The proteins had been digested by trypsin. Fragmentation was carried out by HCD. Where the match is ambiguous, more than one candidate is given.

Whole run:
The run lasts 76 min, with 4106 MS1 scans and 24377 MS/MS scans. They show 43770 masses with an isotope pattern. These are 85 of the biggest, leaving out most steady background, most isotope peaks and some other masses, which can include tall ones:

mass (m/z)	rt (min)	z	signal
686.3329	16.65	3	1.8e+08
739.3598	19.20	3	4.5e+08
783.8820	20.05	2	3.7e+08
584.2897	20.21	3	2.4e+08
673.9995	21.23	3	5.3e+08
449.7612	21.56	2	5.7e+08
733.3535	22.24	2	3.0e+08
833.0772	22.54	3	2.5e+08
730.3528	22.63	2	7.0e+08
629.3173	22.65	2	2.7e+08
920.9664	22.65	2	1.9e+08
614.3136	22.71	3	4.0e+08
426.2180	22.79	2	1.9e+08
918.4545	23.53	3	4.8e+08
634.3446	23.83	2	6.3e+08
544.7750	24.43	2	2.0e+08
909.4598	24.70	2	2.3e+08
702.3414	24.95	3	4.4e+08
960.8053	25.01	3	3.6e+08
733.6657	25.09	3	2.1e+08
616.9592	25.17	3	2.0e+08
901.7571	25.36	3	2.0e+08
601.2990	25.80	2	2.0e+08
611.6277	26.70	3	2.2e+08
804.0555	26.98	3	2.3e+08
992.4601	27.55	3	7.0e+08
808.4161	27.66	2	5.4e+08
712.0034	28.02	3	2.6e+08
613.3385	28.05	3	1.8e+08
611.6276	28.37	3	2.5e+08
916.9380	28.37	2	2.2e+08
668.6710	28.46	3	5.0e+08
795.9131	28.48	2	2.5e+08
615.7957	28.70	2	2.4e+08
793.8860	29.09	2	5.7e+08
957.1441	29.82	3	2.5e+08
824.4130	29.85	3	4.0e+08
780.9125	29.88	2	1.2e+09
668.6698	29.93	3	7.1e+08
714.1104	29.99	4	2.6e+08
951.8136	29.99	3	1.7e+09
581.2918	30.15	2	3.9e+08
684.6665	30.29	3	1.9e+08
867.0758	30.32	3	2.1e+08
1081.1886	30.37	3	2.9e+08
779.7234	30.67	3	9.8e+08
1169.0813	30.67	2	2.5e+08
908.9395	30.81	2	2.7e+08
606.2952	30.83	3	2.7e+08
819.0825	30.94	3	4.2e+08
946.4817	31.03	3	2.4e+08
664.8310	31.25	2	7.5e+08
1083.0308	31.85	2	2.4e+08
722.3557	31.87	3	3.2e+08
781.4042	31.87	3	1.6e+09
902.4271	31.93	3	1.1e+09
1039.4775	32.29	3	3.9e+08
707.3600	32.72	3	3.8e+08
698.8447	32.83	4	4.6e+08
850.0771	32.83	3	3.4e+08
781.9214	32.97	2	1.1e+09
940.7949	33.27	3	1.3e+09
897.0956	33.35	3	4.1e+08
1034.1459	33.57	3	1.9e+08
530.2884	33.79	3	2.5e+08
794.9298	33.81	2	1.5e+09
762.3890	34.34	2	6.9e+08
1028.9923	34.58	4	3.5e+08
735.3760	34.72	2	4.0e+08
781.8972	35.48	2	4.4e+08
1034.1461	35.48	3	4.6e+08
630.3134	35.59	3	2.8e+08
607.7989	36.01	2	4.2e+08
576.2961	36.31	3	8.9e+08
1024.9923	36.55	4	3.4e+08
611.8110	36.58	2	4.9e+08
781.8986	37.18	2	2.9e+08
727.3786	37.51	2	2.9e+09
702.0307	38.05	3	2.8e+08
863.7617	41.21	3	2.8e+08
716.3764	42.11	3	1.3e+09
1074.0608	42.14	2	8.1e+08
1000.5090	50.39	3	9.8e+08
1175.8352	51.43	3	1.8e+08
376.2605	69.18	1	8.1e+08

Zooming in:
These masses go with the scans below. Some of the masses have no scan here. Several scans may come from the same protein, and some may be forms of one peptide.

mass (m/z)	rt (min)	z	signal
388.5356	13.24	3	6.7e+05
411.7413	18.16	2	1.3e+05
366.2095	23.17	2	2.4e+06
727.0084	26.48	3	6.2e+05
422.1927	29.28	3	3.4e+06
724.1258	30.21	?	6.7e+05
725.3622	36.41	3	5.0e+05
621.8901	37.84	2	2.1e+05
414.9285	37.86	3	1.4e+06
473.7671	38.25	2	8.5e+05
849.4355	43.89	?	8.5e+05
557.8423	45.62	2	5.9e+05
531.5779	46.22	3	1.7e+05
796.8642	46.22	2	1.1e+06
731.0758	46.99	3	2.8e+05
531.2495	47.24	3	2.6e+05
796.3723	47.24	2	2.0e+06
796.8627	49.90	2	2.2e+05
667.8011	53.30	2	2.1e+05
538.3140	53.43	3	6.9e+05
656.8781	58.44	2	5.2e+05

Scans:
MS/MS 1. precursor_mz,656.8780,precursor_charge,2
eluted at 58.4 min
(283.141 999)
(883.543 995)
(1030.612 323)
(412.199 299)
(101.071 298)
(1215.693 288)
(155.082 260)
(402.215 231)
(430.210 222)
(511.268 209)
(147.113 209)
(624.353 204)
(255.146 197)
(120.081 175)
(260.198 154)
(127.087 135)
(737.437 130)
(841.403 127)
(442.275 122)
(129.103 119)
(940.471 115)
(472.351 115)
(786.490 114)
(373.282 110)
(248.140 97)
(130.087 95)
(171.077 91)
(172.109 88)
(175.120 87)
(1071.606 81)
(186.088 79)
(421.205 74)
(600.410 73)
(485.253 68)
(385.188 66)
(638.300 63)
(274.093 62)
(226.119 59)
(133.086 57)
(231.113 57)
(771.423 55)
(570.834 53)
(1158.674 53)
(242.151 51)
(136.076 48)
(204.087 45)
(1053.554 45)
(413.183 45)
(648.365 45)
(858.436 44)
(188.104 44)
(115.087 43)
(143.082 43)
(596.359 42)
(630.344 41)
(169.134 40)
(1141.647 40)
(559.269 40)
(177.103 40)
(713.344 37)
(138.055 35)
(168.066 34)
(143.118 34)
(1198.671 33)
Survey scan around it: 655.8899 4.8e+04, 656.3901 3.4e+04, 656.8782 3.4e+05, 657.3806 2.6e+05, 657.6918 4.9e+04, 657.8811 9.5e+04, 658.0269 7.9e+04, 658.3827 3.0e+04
Leading candidate: PGQFPWQVLLK
How sure: 99%
Source protein: Coagulation factor IX (F9, A0A8C9D337, Panthera leo)
What each peak is:
101.071 → immonium Q
120.081 → immonium F
127.087 → a(2)
129.103 → y(1)-H2O
130.087 → y(1)-NH3
147.113 → y(1)
155.082 → b(2)
186.088 → int GQ
255.146 → a(3)
260.198 → y(2)
283.141 → b(3)
373.282 → y(3)
402.215 → a(4)
412.199 → b(4)-H2O
413.183 → b(4)-NH3
430.210 → b(4)
442.275 → y(7)++
472.351 → y(4)
511.268 → int PWQV
559.269 → int QFPW
600.410 → y(5)
624.353 → int PWQVL
648.365 → precursor-NH3++
713.344 → b(6)
737.437 → int PWQVLL
786.490 → y(6)
841.403 → b(7)
883.543 → y(7)
940.471 → b(8)
1030.612 → y(8)
1053.554 → b(9)
1141.647 → y(9)-NH3
1158.674 → y(9)
1198.671 → y(10)-NH3
1215.693 → y(10)

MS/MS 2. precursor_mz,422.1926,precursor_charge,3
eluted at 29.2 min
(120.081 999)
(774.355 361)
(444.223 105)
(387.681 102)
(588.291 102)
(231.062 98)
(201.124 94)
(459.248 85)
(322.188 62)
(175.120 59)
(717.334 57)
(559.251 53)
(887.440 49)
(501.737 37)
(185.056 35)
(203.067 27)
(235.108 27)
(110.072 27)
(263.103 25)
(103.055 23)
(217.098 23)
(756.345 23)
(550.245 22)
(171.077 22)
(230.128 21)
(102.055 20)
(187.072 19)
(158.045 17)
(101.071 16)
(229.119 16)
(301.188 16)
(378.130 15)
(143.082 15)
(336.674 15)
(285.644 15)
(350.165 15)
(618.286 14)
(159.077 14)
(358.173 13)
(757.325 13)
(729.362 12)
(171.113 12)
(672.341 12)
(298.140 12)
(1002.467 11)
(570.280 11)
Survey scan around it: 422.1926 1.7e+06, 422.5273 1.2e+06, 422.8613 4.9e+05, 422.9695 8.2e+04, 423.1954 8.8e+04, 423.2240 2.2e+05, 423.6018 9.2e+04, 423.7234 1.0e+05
Leading candidate: FN(deam)DLGEEHFR
How sure: 99%
Source protein: Albumin (ALB, A0A9V1GJY1, Panthera pardus)
What each peak is:
102.055 → immonium E
110.072 → immonium H
120.081 → immonium F
159.077 → int GE-CO
171.113 → int LG
175.120 → y(1)
187.072 → int GE
201.124 → int DL-CO
203.067 → int N(deam)D-CO
229.119 → int DL
230.128 → y(3)++
231.062 → int N(deam)D
235.108 → a(2)
263.103 → b(2)
285.644 → y(4)-H2O++
322.188 → y(2)
350.165 → y(5)-H2O++
378.130 → b(3)
387.681 → y(6)++
444.223 → y(7)++
459.248 → y(3)
501.737 → y(8)++
550.245 → y(9)-H2O++
559.251 → y(9)++
570.280 → y(4)-H2O
588.291 → y(4)
717.334 → y(5)
756.345 → y(6)-H2O
757.325 → y(6)-NH3
774.355 → y(6)
887.440 → y(7)
1002.467 → y(8)

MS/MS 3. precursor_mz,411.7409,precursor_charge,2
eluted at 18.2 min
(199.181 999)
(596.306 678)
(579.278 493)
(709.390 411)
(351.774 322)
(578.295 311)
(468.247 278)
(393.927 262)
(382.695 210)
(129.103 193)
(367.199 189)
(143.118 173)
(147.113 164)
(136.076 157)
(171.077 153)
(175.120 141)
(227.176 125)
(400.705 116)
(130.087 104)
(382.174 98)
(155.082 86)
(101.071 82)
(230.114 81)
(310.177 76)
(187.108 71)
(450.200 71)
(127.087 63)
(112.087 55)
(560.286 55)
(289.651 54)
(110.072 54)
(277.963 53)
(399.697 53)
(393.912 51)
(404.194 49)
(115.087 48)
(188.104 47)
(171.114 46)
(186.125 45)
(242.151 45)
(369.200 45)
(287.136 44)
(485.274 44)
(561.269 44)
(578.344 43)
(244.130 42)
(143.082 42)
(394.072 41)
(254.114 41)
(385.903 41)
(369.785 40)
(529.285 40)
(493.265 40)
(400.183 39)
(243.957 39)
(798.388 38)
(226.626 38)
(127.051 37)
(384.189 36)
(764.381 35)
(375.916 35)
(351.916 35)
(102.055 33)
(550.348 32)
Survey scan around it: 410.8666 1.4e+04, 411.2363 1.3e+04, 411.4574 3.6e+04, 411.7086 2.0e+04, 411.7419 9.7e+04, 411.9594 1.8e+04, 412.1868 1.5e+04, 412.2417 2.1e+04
Leading candidate: LIQTGYK
How sure: 99%
Source protein: Prothrombin (F2, A0A8C8WRZ8, Panthera leo)
What each peak is:
101.071 → immonium Q
129.103 → y(1)-H2O
130.087 → y(1)-NH3
136.076 → immonium Y
147.113 → y(1)
199.181 → a(2)
227.176 → b(2)
230.114 → int QT
242.151 → int IQ
287.136 → int QTG
289.651 → y(5)-H2O++
310.177 → y(2)
367.199 → y(3)
450.200 → int QTGY
468.247 → y(4)
578.295 → y(5)-H2O
579.278 → y(5)-NH3
596.306 → y(5)
709.390 → y(6)

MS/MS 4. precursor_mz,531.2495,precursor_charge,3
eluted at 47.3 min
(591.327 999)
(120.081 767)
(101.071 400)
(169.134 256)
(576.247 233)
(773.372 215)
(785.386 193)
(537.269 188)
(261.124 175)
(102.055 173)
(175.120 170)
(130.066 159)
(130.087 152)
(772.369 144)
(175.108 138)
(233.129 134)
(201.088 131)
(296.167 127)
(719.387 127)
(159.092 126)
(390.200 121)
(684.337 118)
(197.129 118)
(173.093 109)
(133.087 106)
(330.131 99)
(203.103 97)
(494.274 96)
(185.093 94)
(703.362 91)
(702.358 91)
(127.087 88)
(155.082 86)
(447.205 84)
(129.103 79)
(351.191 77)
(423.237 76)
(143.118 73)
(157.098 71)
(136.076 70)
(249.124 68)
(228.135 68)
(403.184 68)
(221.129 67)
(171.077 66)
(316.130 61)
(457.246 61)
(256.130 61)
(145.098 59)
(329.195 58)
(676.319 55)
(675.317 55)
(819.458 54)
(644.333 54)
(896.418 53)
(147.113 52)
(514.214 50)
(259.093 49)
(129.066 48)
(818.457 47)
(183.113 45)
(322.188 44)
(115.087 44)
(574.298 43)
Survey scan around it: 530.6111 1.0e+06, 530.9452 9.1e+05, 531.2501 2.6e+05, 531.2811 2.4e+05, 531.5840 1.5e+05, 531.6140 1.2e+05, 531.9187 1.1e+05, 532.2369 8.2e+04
Leading candidate: TTAEEFQTFFNEK
How sure: 99%
Source protein: Prothrombin (F2, A0A8C8WRZ8, Panthera leo)
What each peak is:
101.071 → immonium Q
102.055 → immonium E
120.081 → immonium F
129.103 → y(1)-H2O
130.087 → y(1)-NH3
147.113 → y(1)
175.108 → a(2)
185.093 → b(2)-H2O
203.103 → b(2)
256.130 → b(3)-H2O
330.131 → int AEE
390.200 → y(3)
403.184 → b(4)
514.214 → b(5)-H2O
537.269 → y(4)
684.337 → y(5)
785.386 → y(6)
896.418 → y(7)-NH3

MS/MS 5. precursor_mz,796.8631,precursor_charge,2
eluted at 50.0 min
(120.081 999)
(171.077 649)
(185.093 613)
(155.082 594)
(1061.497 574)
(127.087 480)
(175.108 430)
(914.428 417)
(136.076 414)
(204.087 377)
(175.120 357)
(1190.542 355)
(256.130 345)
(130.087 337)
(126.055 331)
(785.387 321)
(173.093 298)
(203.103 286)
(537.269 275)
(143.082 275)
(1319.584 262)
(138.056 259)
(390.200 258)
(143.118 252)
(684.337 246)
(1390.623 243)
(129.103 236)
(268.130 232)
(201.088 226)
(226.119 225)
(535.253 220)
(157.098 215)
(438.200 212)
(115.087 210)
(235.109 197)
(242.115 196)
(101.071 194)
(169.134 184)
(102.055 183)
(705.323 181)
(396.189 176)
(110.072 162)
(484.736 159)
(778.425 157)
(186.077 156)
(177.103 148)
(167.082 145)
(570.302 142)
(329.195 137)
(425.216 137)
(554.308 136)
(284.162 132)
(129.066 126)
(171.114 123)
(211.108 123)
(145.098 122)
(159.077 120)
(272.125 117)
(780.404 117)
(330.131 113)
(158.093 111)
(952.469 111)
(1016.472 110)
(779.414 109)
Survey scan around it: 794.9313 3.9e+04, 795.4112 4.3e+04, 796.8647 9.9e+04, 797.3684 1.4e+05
Against scan 4, the neutral mass is about 0.98 Da heavier. Recurring here: that scan's b(2), y(3), y(4), y(5) and y(6).
Leading candidate: TTAEEFQ(deam)TFFNEK
How sure: 99%
Source protein: Prothrombin (F2, A0A8C8WRZ8, Panthera leo)
What each peak is:
102.055 → immonium E
120.081 → immonium F
129.103 → y(1)-H2O
130.087 → y(1)-NH3
175.108 → a(2)
185.093 → b(2)-H2O
203.103 → b(2)
256.130 → b(3)-H2O
330.131 → int AEE
390.200 → y(3)
537.269 → y(4)
684.337 → y(5)
785.387 → y(6)
914.428 → y(7)
1061.497 → y(8)
1190.542 → y(9)
1319.584 → y(10)
1390.623 → y(11)

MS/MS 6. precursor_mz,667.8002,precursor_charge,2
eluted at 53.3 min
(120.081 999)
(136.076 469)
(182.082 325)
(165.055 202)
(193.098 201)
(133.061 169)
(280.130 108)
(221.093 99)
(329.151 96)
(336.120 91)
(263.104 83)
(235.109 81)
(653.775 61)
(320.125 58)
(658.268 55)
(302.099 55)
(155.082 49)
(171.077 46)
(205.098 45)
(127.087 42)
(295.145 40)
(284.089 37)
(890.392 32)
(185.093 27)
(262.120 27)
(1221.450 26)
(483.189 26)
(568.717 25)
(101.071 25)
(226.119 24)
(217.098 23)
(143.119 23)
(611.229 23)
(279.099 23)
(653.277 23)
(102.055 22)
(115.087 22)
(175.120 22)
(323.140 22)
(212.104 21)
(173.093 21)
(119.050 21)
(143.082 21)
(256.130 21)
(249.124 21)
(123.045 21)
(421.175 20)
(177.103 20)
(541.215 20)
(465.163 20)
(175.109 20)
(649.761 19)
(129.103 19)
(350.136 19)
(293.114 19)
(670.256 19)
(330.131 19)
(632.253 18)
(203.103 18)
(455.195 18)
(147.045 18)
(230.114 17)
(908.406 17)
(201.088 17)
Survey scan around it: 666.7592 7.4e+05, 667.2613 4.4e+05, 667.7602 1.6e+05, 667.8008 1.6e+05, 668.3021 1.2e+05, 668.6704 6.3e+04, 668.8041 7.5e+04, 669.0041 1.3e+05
Compared with scan 4, this peptide measures about 257.14 Da lighter. The peaks in common include scan 4's b(2). Shifted by that mass: that scan's y(3) to 133.061 (y(1) here), y(4) to 280.130 (y(2) here).
Leading candidate: TTAEEFQTFFN
How sure: 70%
Source protein: Prothrombin (F2, A0A8C8WRZ8, Panthera leo), if the peptide is right
What each peak is:
101.071 → immonium Q
102.055 → immonium E
120.081 → immonium F
133.061 → y(1)
175.109 → a(2)
185.093 → b(2)-H2O
203.103 → b(2)
256.130 → b(3)-H2O
262.120 → y(2)-H2O
263.104 → y(2)-NH3
280.130 → y(2)
330.131 → int AEE
890.392 → b(8)-H2O
908.406 → b(8)

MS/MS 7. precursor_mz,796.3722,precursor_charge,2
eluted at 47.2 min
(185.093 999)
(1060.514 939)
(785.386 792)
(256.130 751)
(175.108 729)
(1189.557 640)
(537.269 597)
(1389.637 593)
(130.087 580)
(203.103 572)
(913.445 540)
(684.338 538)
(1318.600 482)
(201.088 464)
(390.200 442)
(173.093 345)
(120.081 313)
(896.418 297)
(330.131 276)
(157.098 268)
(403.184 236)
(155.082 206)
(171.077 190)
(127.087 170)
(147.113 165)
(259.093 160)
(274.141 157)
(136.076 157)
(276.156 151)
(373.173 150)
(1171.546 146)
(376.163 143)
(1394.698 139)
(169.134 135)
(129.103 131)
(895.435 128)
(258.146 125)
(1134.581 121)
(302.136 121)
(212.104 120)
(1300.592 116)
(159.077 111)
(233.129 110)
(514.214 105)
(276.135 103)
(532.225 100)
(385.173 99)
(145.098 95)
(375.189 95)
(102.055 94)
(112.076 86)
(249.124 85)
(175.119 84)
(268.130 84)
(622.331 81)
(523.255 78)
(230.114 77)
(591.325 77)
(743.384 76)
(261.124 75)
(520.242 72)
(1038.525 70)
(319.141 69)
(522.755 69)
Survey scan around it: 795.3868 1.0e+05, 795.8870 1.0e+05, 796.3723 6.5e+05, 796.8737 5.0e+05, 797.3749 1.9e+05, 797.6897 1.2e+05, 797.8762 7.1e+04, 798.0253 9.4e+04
The same neutral mass as scan 4, at another charge and at about the same time. The peaks in common include that scan's b(2), b(4), y(1), y(3), y(4), y(5) and y(6).
Leading candidate: TTAEEFQTFFNEK
How sure: 99%
Source protein: Prothrombin (F2, A0A8C8WRZ8, Panthera leo)
What each peak is:
102.055 → immonium E
120.081 → immonium F
129.103 → y(1)-H2O
130.087 → y(1)-NH3
145.098 → int TA-CO
147.113 → y(1)
155.082 → int TA-H2O
173.093 → int TA
175.108 → a(2)
185.093 → b(2)-H2O
201.088 → int AE
203.103 → b(2)
212.104 → int QT-H2O
230.114 → int QT
249.124 → int TF
256.130 → b(3)-H2O
258.146 → y(2)-H2O
259.093 → int EE
274.141 → b(3)
276.135 → int FQ
276.156 → y(2)
302.136 → int TAE
330.131 → int AEE
373.173 → y(3)-NH3
375.189 → a(4)
385.173 → b(4)-H2O
390.200 → y(3)
403.184 → b(4)
514.214 → b(5)-H2O
520.242 → y(4)-NH3
532.225 → b(5)
537.269 → y(4)
684.338 → y(5)
785.386 → y(6)
895.435 → y(7)-H2O
896.418 → y(7)-NH3
913.445 → y(7)
1060.514 → y(8)
1171.546 → y(9)-H2O
1189.557 → y(9)
1300.592 → y(10)-H2O
1318.600 → y(10)
1389.637 → y(11)

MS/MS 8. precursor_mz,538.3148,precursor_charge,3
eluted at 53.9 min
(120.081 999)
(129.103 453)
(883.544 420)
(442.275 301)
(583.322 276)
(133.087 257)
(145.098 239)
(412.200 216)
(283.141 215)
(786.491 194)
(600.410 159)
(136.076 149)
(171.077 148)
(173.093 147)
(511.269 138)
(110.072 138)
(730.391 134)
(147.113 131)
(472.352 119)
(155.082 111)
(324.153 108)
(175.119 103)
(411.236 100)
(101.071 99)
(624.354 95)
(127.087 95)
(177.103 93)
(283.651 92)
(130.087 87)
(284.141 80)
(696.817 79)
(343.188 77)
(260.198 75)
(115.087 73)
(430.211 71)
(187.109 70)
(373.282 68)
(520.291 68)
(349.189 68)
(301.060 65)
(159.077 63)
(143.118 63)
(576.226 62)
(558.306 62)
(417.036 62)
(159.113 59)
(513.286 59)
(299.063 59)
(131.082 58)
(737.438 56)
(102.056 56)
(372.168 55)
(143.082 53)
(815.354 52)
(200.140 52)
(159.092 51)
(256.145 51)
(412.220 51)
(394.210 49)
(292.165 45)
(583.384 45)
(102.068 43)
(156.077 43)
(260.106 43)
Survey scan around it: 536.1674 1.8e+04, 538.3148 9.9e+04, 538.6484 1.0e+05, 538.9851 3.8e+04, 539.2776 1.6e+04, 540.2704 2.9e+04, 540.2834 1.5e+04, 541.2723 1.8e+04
Compared with scan 1, this peptide measures about 300.18 Da heavier. Shared peaks include that scan's y(1), y(2), y(3), y(4), y(5), y(6), y(7) and y(7)++. Moved by the same mass: scan 1's b(3) to 583.322 (b(6) here), b(4) to 730.391 (b(7) here).
Leading candidate: TAKPGQFPWQVLLK
How sure: 99%
Source protein: Coagulation factor IX (F9, A0A8C9D337, Panthera leo)
What each peak is:
101.071 → immonium Q
120.081 → immonium F
129.103 → y(1)-H2O
130.087 → y(1)-NH3
145.098 → a(2)
147.113 → y(1)
155.082 → b(2)-H2O
159.092 → immonium W
173.093 → b(2)
200.140 → int AK
256.145 → int PW-CO
260.198 → y(2)
283.141 → int PGQ
283.651 → b(6)-NH3++
284.141 → int PW
292.165 → b(6)++
373.282 → y(3)
411.236 → int KPGQ
412.200 → int PWQ
430.211 → int PGQF
442.275 → y(7)++
472.352 → y(4)
511.269 → int PWQV
583.322 → b(6)
583.384 → y(5)-NH3
600.410 → y(5)
624.354 → int PWQVL
730.391 → b(7)
737.438 → int PWQVLL
786.491 → y(6)
883.544 → y(7)

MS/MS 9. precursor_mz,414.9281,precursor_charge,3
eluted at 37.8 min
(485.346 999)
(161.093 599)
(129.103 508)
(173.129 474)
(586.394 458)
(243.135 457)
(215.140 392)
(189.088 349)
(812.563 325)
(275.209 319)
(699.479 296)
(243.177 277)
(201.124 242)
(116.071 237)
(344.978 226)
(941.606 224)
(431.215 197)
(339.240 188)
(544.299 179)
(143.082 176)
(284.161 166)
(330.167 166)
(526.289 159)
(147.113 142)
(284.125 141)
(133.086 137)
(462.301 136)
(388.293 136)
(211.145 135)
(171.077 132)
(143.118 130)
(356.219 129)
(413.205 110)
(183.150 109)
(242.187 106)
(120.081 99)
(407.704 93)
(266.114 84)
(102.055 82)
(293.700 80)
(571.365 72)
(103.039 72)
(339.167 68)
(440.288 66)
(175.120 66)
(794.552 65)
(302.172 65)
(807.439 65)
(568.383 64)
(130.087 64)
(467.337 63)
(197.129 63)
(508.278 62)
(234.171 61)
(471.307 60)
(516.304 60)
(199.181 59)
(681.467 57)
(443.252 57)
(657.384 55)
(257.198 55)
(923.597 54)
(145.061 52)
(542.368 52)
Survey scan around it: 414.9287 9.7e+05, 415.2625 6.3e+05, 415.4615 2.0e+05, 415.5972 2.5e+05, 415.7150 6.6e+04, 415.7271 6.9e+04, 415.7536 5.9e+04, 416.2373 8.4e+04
Leading candidate: TSLELLTPLKK
How sure: 99%
Source protein: Vitamin K-dependent protein S (PROS1, A0A8C8XBZ0, Panthera leo)
What each peak is:
102.055 → immonium E
129.103 → y(1)-H2O
130.087 → y(1)-NH3
147.113 → y(1)
161.093 → a(2)
171.077 → b(2)-H2O
173.129 → int SL-CO
183.150 → int PL-CO
189.088 → b(2)
197.129 → int LT-H2O
201.124 → int SL
211.145 → int PL
215.140 → int LT
242.187 → int LK
243.135 → int LE
243.177 → y(4)++
257.198 → y(2)-H2O
275.209 → y(2)
284.161 → b(3)-H2O
293.700 → y(5)++
302.172 → b(3)
330.167 → int SLE
339.240 → int PLK
356.219 → int LEL
388.293 → y(3)
413.205 → b(4)-H2O
431.215 → b(4)
440.288 → int TPLK
443.252 → int SLEL
462.301 → y(8)-H2O++
467.337 → y(4)-H2O
471.307 → y(8)++
485.346 → y(4)
516.304 → a(5)
526.289 → b(5)-H2O
544.299 → b(5)
568.383 → y(5)-H2O
571.365 → y(10)++
586.394 → y(5)
657.384 → b(6)
681.467 → y(6)-H2O
699.479 → y(6)
794.552 → y(7)-H2O
812.563 → y(7)
923.597 → y(8)-H2O
941.606 → y(8)

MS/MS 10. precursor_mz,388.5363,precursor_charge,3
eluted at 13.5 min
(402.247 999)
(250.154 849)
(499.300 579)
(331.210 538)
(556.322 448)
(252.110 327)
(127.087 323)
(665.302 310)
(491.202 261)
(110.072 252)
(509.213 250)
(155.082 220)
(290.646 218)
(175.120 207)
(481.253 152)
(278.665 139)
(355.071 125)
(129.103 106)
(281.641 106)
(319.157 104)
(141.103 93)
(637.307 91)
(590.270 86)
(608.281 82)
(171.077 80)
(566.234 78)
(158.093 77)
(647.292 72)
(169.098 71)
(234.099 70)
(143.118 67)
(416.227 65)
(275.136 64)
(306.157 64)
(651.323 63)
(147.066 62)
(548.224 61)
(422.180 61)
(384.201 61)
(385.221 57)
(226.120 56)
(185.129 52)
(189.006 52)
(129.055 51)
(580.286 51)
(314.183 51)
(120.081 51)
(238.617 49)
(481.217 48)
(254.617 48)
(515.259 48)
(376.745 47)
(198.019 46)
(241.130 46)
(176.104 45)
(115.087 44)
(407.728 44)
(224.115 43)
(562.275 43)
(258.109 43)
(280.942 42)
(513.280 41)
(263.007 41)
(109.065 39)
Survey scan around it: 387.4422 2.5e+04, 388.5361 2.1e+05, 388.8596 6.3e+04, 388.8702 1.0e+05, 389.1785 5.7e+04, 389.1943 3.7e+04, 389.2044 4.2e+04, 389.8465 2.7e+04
Leading candidate: TGHPGSAGPAGVR
How sure: 75%
What each peak is:
110.072 → immonium H
127.087 → int PG-CO
141.103 → int PA-CO
155.082 → int PG
158.093 → y(1)-NH3
169.098 → int PA
175.120 → y(1)
226.120 → int AGP
250.154 → y(5)++
278.665 → y(6)++
314.183 → y(7)++
331.210 → y(3)
385.221 → y(4)-NH3
402.247 → y(4)
499.300 → y(5)
556.322 → y(6)
580.286 → a(7)
590.270 → b(7)-H2O
608.281 → b(7)
637.307 → a(8)
647.292 → b(8)-H2O
665.302 → b(8)

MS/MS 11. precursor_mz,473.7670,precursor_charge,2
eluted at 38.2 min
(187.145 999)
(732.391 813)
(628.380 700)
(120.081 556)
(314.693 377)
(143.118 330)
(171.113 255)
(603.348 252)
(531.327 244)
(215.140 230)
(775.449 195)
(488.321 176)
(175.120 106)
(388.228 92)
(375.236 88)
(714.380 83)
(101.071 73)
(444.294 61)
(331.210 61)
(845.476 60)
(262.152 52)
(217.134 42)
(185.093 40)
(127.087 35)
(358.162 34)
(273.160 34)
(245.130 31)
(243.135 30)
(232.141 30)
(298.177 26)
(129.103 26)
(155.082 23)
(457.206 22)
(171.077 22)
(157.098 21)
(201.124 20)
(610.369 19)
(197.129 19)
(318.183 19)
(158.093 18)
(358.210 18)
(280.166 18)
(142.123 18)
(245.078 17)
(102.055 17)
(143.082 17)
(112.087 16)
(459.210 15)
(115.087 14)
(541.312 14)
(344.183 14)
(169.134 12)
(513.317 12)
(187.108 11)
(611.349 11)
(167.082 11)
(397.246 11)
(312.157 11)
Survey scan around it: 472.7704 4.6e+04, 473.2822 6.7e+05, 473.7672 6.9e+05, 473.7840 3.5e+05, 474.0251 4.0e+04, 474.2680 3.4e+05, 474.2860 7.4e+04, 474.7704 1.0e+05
Leading candidate: TLEDILSR
How sure: 99%
Source protein: Fibrinogen gamma chain (FGG, A0A8C8WY30, Panthera leo)
What each peak is:
102.055 → immonium E
112.087 → immonium R-NH3
158.093 → y(1)-NH3
175.120 → y(1)
187.145 → a(2)
197.129 → b(2)-H2O
201.124 → int LS
215.140 → b(2)
243.135 → int LE
245.078 → int ED
262.152 → y(2)
344.183 → b(3)
358.162 → int LED
358.210 → y(3)-NH3
375.236 → y(3)
459.210 → b(4)
488.321 → y(4)
603.348 → y(5)
714.380 → y(6)-H2O
732.391 → y(6)
845.476 → y(7)

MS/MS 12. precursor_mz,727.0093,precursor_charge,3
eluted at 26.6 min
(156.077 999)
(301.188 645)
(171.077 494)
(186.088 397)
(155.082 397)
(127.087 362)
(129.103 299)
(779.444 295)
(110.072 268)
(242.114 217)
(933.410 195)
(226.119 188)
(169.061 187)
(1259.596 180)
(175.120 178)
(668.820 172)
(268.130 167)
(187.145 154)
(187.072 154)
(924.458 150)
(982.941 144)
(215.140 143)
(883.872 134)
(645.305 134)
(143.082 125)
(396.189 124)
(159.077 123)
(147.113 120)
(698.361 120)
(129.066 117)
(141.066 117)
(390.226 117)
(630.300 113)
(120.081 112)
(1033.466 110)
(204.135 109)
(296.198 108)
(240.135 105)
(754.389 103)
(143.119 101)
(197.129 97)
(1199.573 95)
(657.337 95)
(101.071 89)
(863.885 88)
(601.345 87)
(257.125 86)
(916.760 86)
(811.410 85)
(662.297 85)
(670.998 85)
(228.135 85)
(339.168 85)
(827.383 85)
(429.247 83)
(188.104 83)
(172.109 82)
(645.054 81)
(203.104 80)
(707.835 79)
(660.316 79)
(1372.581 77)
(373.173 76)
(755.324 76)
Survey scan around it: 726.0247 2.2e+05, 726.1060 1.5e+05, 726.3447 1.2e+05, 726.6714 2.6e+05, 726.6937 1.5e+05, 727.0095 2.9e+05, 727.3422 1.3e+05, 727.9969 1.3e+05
Leading candidate: ITVVAGEHN(deam)TEETEYTEQK
How sure: 45%
Not ruled out: ITVVAGEHNTEETEYTEQ(deam)K (40%)
The fragments leave the site open.
Source protein: Coagulation factor IX (F9, A0A8C9D337, Panthera leo)
What each peak is for the first candidate:
101.071 → immonium Q
110.072 → immonium H
129.103 → y(1)-H2O
147.113 → y(1)
187.145 → a(2)
197.129 → b(2)-H2O
215.140 → b(2)
296.198 → b(3)-H2O
755.324 → y(12)++
883.872 → y(15)++
933.410 → y(16)++
982.941 → y(17)++
1033.466 → y(18)++
1372.581 → y(11)

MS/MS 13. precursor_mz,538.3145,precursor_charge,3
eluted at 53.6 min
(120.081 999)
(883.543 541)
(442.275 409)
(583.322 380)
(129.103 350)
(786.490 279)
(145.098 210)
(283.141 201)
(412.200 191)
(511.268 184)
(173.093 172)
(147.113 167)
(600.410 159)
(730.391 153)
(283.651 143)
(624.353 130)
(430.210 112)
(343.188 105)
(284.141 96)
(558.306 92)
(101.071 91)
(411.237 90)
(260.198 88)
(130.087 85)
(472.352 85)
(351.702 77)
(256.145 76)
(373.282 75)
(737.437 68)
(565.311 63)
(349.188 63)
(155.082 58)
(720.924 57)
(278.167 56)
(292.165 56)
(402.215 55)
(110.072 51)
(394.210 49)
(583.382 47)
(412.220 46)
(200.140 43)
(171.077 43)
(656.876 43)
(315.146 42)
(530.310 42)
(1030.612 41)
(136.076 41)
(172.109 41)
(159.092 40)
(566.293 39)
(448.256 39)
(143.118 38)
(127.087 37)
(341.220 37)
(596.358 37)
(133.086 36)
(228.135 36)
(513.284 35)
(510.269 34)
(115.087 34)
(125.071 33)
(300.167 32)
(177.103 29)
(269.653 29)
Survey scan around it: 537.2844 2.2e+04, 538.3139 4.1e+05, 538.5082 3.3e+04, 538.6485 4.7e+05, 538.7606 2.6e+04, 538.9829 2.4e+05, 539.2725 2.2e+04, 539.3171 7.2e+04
The same precursor as scan 8 and at about the same time. The peaks in common include that scan's y(1), y(2), y(3), y(4), y(5), y(6), y(7) and y(7)++.
Leading candidate: TAKPGQFPWQVLLK
How sure: 99%
Source protein: Coagulation factor IX (F9, A0A8C9D337, Panthera leo)
What each peak is:
101.071 → immonium Q
120.081 → immonium F
129.103 → y(1)-H2O
130.087 → y(1)-NH3
145.098 → a(2)
147.113 → y(1)
155.082 → b(2)-H2O
159.092 → immonium W
173.093 → b(2)
200.140 → int AK
228.135 → b(5)++
256.145 → int PW-CO
260.198 → y(2)
283.141 → int PGQ
283.651 → b(6)-NH3++
284.141 → int PW
292.165 → b(6)++
315.146 → int WQ
341.220 → int QVL
373.282 → y(3)
411.237 → int KPGQ
412.200 → int PWQ
430.210 → int PGQF
442.275 → y(7)++
472.352 → y(4)
511.268 → int PWQV
565.311 → b(6)-H2O
566.293 → b(6)-NH3
583.322 → b(6)
583.382 → y(5)-NH3
600.410 → y(5)
624.353 → int PWQVL
656.876 → y(11)++
720.924 → y(12)++
730.391 → b(7)
737.437 → int PWQVLL
786.490 → y(6)
883.543 → y(7)
1030.612 → y(8)

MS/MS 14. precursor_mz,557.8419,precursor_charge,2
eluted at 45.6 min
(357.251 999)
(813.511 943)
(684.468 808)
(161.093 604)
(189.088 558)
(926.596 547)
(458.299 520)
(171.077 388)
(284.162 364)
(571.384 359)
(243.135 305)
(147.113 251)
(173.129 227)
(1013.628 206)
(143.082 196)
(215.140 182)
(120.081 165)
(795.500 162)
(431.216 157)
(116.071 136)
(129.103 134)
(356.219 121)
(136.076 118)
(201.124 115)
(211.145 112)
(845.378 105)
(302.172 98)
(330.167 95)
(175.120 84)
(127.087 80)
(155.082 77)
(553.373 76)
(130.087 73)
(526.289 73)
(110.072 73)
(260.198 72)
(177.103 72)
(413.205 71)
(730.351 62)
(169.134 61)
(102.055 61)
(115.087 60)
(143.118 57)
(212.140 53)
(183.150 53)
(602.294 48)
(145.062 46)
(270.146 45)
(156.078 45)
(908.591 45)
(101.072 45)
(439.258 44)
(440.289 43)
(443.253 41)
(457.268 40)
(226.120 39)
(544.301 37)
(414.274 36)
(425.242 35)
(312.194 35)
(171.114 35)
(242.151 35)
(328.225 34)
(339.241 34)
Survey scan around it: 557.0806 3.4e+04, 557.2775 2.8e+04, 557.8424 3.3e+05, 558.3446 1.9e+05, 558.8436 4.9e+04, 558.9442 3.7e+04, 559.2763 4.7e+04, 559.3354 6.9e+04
Relative to scan 9, this peptide measures about 128.09 Da lighter. Shared peaks include scan 9's b(2), b(3), b(4), b(5) and y(1). Shifted by that mass: scan 9's y(3) to 260.198 (y(2) here), y(4) to 357.251 (y(3) here), y(5) to 458.299 (y(4) here), y(6) to 571.384 (y(5) here), y(7) to 684.468 (y(6) here).
Leading candidate: TSLELLTPLK
How sure: 99%
Source protein: Vitamin K-dependent protein S (PROS1, A0A8C8XBZ0, Panthera leo)
What each peak is:
102.055 → immonium E
129.103 → y(1)-H2O
130.087 → y(1)-NH3
147.113 → y(1)
161.093 → a(2)
171.077 → b(2)-H2O
173.129 → int SL-CO
183.150 → int PL-CO
189.088 → b(2)
201.124 → int SL
211.145 → int PL
215.140 → int LT
243.135 → int LE
260.198 → y(2)
284.162 → b(3)-H2O
302.172 → b(3)
312.194 → int LTP
328.225 → int LLT
330.167 → int SLE
339.241 → y(3)-H2O
356.219 → int LEL
357.251 → y(3)
413.205 → b(4)-H2O
431.216 → b(4)
440.289 → y(4)-H2O
443.253 → int SLEL
457.268 → int ELLT
458.299 → y(4)
526.289 → b(5)-H2O
544.301 → b(5)
553.373 → y(5)-H2O
571.384 → y(5)
684.468 → y(6)
795.500 → y(7)-H2O
813.511 → y(7)
908.591 → y(8)-H2O
926.596 → y(8)
1013.628 → y(9)

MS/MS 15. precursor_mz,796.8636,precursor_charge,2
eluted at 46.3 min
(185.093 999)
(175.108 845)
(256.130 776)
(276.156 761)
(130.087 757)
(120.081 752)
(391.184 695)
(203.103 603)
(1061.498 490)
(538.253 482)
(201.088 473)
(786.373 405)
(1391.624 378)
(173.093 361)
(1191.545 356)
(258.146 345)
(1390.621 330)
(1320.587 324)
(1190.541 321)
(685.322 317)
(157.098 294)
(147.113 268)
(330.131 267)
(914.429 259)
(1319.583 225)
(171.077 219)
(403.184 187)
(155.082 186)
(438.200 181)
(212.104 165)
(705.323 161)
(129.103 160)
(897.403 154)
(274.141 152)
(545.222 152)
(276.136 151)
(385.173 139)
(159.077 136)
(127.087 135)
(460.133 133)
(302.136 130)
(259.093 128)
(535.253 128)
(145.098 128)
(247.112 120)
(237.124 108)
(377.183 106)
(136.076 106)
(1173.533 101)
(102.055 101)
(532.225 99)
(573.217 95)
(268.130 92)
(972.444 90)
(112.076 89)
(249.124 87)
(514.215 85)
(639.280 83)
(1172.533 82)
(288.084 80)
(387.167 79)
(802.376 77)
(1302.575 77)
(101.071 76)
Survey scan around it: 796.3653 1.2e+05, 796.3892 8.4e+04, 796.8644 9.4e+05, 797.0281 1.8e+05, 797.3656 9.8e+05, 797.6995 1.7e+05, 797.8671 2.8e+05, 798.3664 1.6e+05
The same precursor as scan 5, but 4 min earlier. A modification may sit on another residue here, which would move the fragments between the two sites. Shared peaks include scan 5's b(2), y(7), y(8), y(9), y(10) and y(11).
Leading candidate: TTAEEFQTFFN(deam)EK
How sure: 99%
Source protein: Prothrombin (F2, A0A8C8WRZ8, Panthera leo)
What each peak is:
101.071 → immonium Q
102.055 → immonium E
120.081 → immonium F
129.103 → y(1)-H2O
130.087 → y(1)-NH3
145.098 → int TA-CO
147.113 → y(1)
155.082 → int TA-H2O
173.093 → int TA
175.108 → a(2)
185.093 → b(2)-H2O
201.088 → int AE
203.103 → b(2)
249.124 → int TF
256.130 → b(3)-H2O
258.146 → y(2)-H2O
259.093 → int EE
274.141 → b(3)
276.136 → int FQ
276.156 → y(2)
302.136 → int TAE
330.131 → int AEE
377.183 → int FQT
385.173 → b(4)-H2O
391.184 → y(3)
403.184 → b(4)
514.215 → b(5)-H2O
532.225 → b(5)
538.253 → y(4)
685.322 → y(5)
786.373 → y(6)
897.403 → y(7)-NH3
914.429 → y(7)
1061.498 → y(8)
1172.533 → y(9)-H2O
1173.533 → y(9)-H2O M+1
1190.541 → y(9)
1191.545 → y(9) M+1
1319.583 → y(10)
1320.587 → y(10) M+1
1390.621 → y(11)
1391.624 → y(11) M+1

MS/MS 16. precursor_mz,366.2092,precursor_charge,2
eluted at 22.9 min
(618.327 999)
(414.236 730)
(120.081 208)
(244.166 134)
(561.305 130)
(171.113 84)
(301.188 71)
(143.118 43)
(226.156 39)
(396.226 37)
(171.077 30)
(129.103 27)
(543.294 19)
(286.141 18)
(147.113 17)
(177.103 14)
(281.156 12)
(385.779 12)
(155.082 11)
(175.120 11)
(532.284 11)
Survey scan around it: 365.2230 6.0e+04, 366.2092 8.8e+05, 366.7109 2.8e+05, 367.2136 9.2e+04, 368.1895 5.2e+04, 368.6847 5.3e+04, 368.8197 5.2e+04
Leading candidate: LGPYGPK
How sure: 99%
Source protein: Collagen type XXVIII alpha 1 chain (COL28A1, A0A8C9DAF7, Panthera leo)
What each peak is:
129.103 → y(1)-H2O
143.118 → a(2)
147.113 → y(1)
155.082 → int GP
171.113 → b(2)
226.156 → y(2)-H2O
244.166 → y(2)
281.156 → y(5)++
301.188 → y(3)
561.305 → y(5)
618.327 → y(6)

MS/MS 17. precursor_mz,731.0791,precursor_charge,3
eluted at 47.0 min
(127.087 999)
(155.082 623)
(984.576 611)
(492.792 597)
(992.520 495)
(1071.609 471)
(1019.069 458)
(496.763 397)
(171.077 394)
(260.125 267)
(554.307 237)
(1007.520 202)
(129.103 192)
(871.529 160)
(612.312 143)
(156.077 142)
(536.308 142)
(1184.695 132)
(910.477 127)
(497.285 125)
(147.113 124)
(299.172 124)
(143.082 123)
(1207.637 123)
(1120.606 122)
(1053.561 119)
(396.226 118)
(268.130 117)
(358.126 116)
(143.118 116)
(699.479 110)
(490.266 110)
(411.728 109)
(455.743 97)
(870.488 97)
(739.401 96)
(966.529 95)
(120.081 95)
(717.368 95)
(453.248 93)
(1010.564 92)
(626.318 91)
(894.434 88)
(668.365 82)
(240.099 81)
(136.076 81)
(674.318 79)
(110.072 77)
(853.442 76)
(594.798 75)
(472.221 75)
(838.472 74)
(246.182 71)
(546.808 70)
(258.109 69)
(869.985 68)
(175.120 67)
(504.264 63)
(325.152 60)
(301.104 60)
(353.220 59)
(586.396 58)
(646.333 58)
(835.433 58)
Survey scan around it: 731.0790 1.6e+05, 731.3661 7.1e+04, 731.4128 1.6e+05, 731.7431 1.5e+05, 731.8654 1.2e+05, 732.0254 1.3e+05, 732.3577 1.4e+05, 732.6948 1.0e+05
Leading candidate: GPP(ox)GKP(ox)GPSSLLSP(ox)GDINLLVK
How sure: 35%
Source protein: VWFA domain-containing protein (A0A8C8WEE7, Panthera leo), if the peptide is right
What each peak is:
127.087 → a(2)
129.103 → y(1)-H2O
143.082 → int P(ox)G-CO
147.113 → y(1)
155.082 → b(2)
171.077 → int P(ox)G
240.099 → int SP(ox)G-H2O
246.182 → y(2)
258.109 → int SP(ox)G
268.130 → b(3)
299.172 → int P(ox)GK
325.152 → b(4)
396.226 → int PP(ox)GK
453.248 → b(5)
492.792 → y(9)++
504.264 → b(11)++
536.308 → y(10)++
586.396 → y(5)
626.318 → int P(ox)GDINL
699.479 → y(6)
869.985 → y(17)++
870.488 → y(17)++ M+1
871.529 → y(8)
894.434 → b(10)
984.576 → y(9)
1007.520 → b(11)
1010.564 → y(20)-NH3++
1019.069 → y(20)++
1071.609 → y(10)
1120.606 → b(12)
1184.695 → y(11)
1207.637 → b(13)

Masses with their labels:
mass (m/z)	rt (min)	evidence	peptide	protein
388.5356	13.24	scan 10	TGHPGSAGPAGVR (uncertain)	-
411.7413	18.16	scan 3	LIQTGYK	Prothrombin (A0A8C8WRZ8)
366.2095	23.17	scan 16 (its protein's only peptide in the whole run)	LGPYGPK	COL28A1 (rests on one peptide)
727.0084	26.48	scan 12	ITVVAGEHN(deam)TEETEYTEQK (site uncertain)	Coagulation factor IX (A0A8C9D337)
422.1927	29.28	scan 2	FN(deam)DLGEEHFR	ALB
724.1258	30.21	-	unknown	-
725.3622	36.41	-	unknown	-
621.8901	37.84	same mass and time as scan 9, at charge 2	TSLELLTPLKK	PROS1
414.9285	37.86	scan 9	TSLELLTPLKK	PROS1
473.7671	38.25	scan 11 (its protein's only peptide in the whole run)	TLEDILSR	FGG (rests on one peptide)
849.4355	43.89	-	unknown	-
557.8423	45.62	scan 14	TSLELLTPLK	PROS1
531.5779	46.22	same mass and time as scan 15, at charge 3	TTAEEFQTFFN(deam)EK	Prothrombin (A0A8C8WRZ8)
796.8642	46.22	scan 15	TTAEEFQTFFN(deam)EK	Prothrombin (A0A8C8WRZ8)
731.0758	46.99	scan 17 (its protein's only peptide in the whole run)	GPP(ox)GKP(ox)GPSSLLSP(ox)GDINLLVK (only a guess)	VWFA domain-containing protein (A0A8C8WEE7), if the peptide is right (rests on one peptide)
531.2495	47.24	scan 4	TTAEEFQTFFNEK	Prothrombin (A0A8C8WRZ8)
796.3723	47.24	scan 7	TTAEEFQTFFNEK	Prothrombin (A0A8C8WRZ8)
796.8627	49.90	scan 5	TTAEEFQ(deam)TFFNEK	Prothrombin (A0A8C8WRZ8)
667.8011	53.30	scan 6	TTAEEFQTFFN (uncertain)	Prothrombin (A0A8C8WRZ8), if the peptide is right
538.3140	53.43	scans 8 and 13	TAKPGQFPWQVLLK	Coagulation factor IX (A0A8C9D337)
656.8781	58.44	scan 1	PGQFPWQVLLK	Coagulation factor IX (A0A8C9D337)

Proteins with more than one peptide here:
- Scans 1, 8, 12 and 13: 3 peptides of Coagulation factor IX (F9, A0A8C9D337, Panthera leo). These scans cover residues 230-243 and 273-291 of its 459 residues.
- Scans 3, 4, 5, 7 and 15: 2 peptides of Prothrombin (F2, A0A8C8WRZ8, Panthera leo). These scans cover residues 315-327 and 492-498 of its 622 residues. Scan 6 may belong here too.
- Scans 9 and 14: 2 peptides of Vitamin K-dependent protein S (PROS1, A0A8C8XBZ0, Panthera leo). These scans cover residues 581-591 of its 675 residues.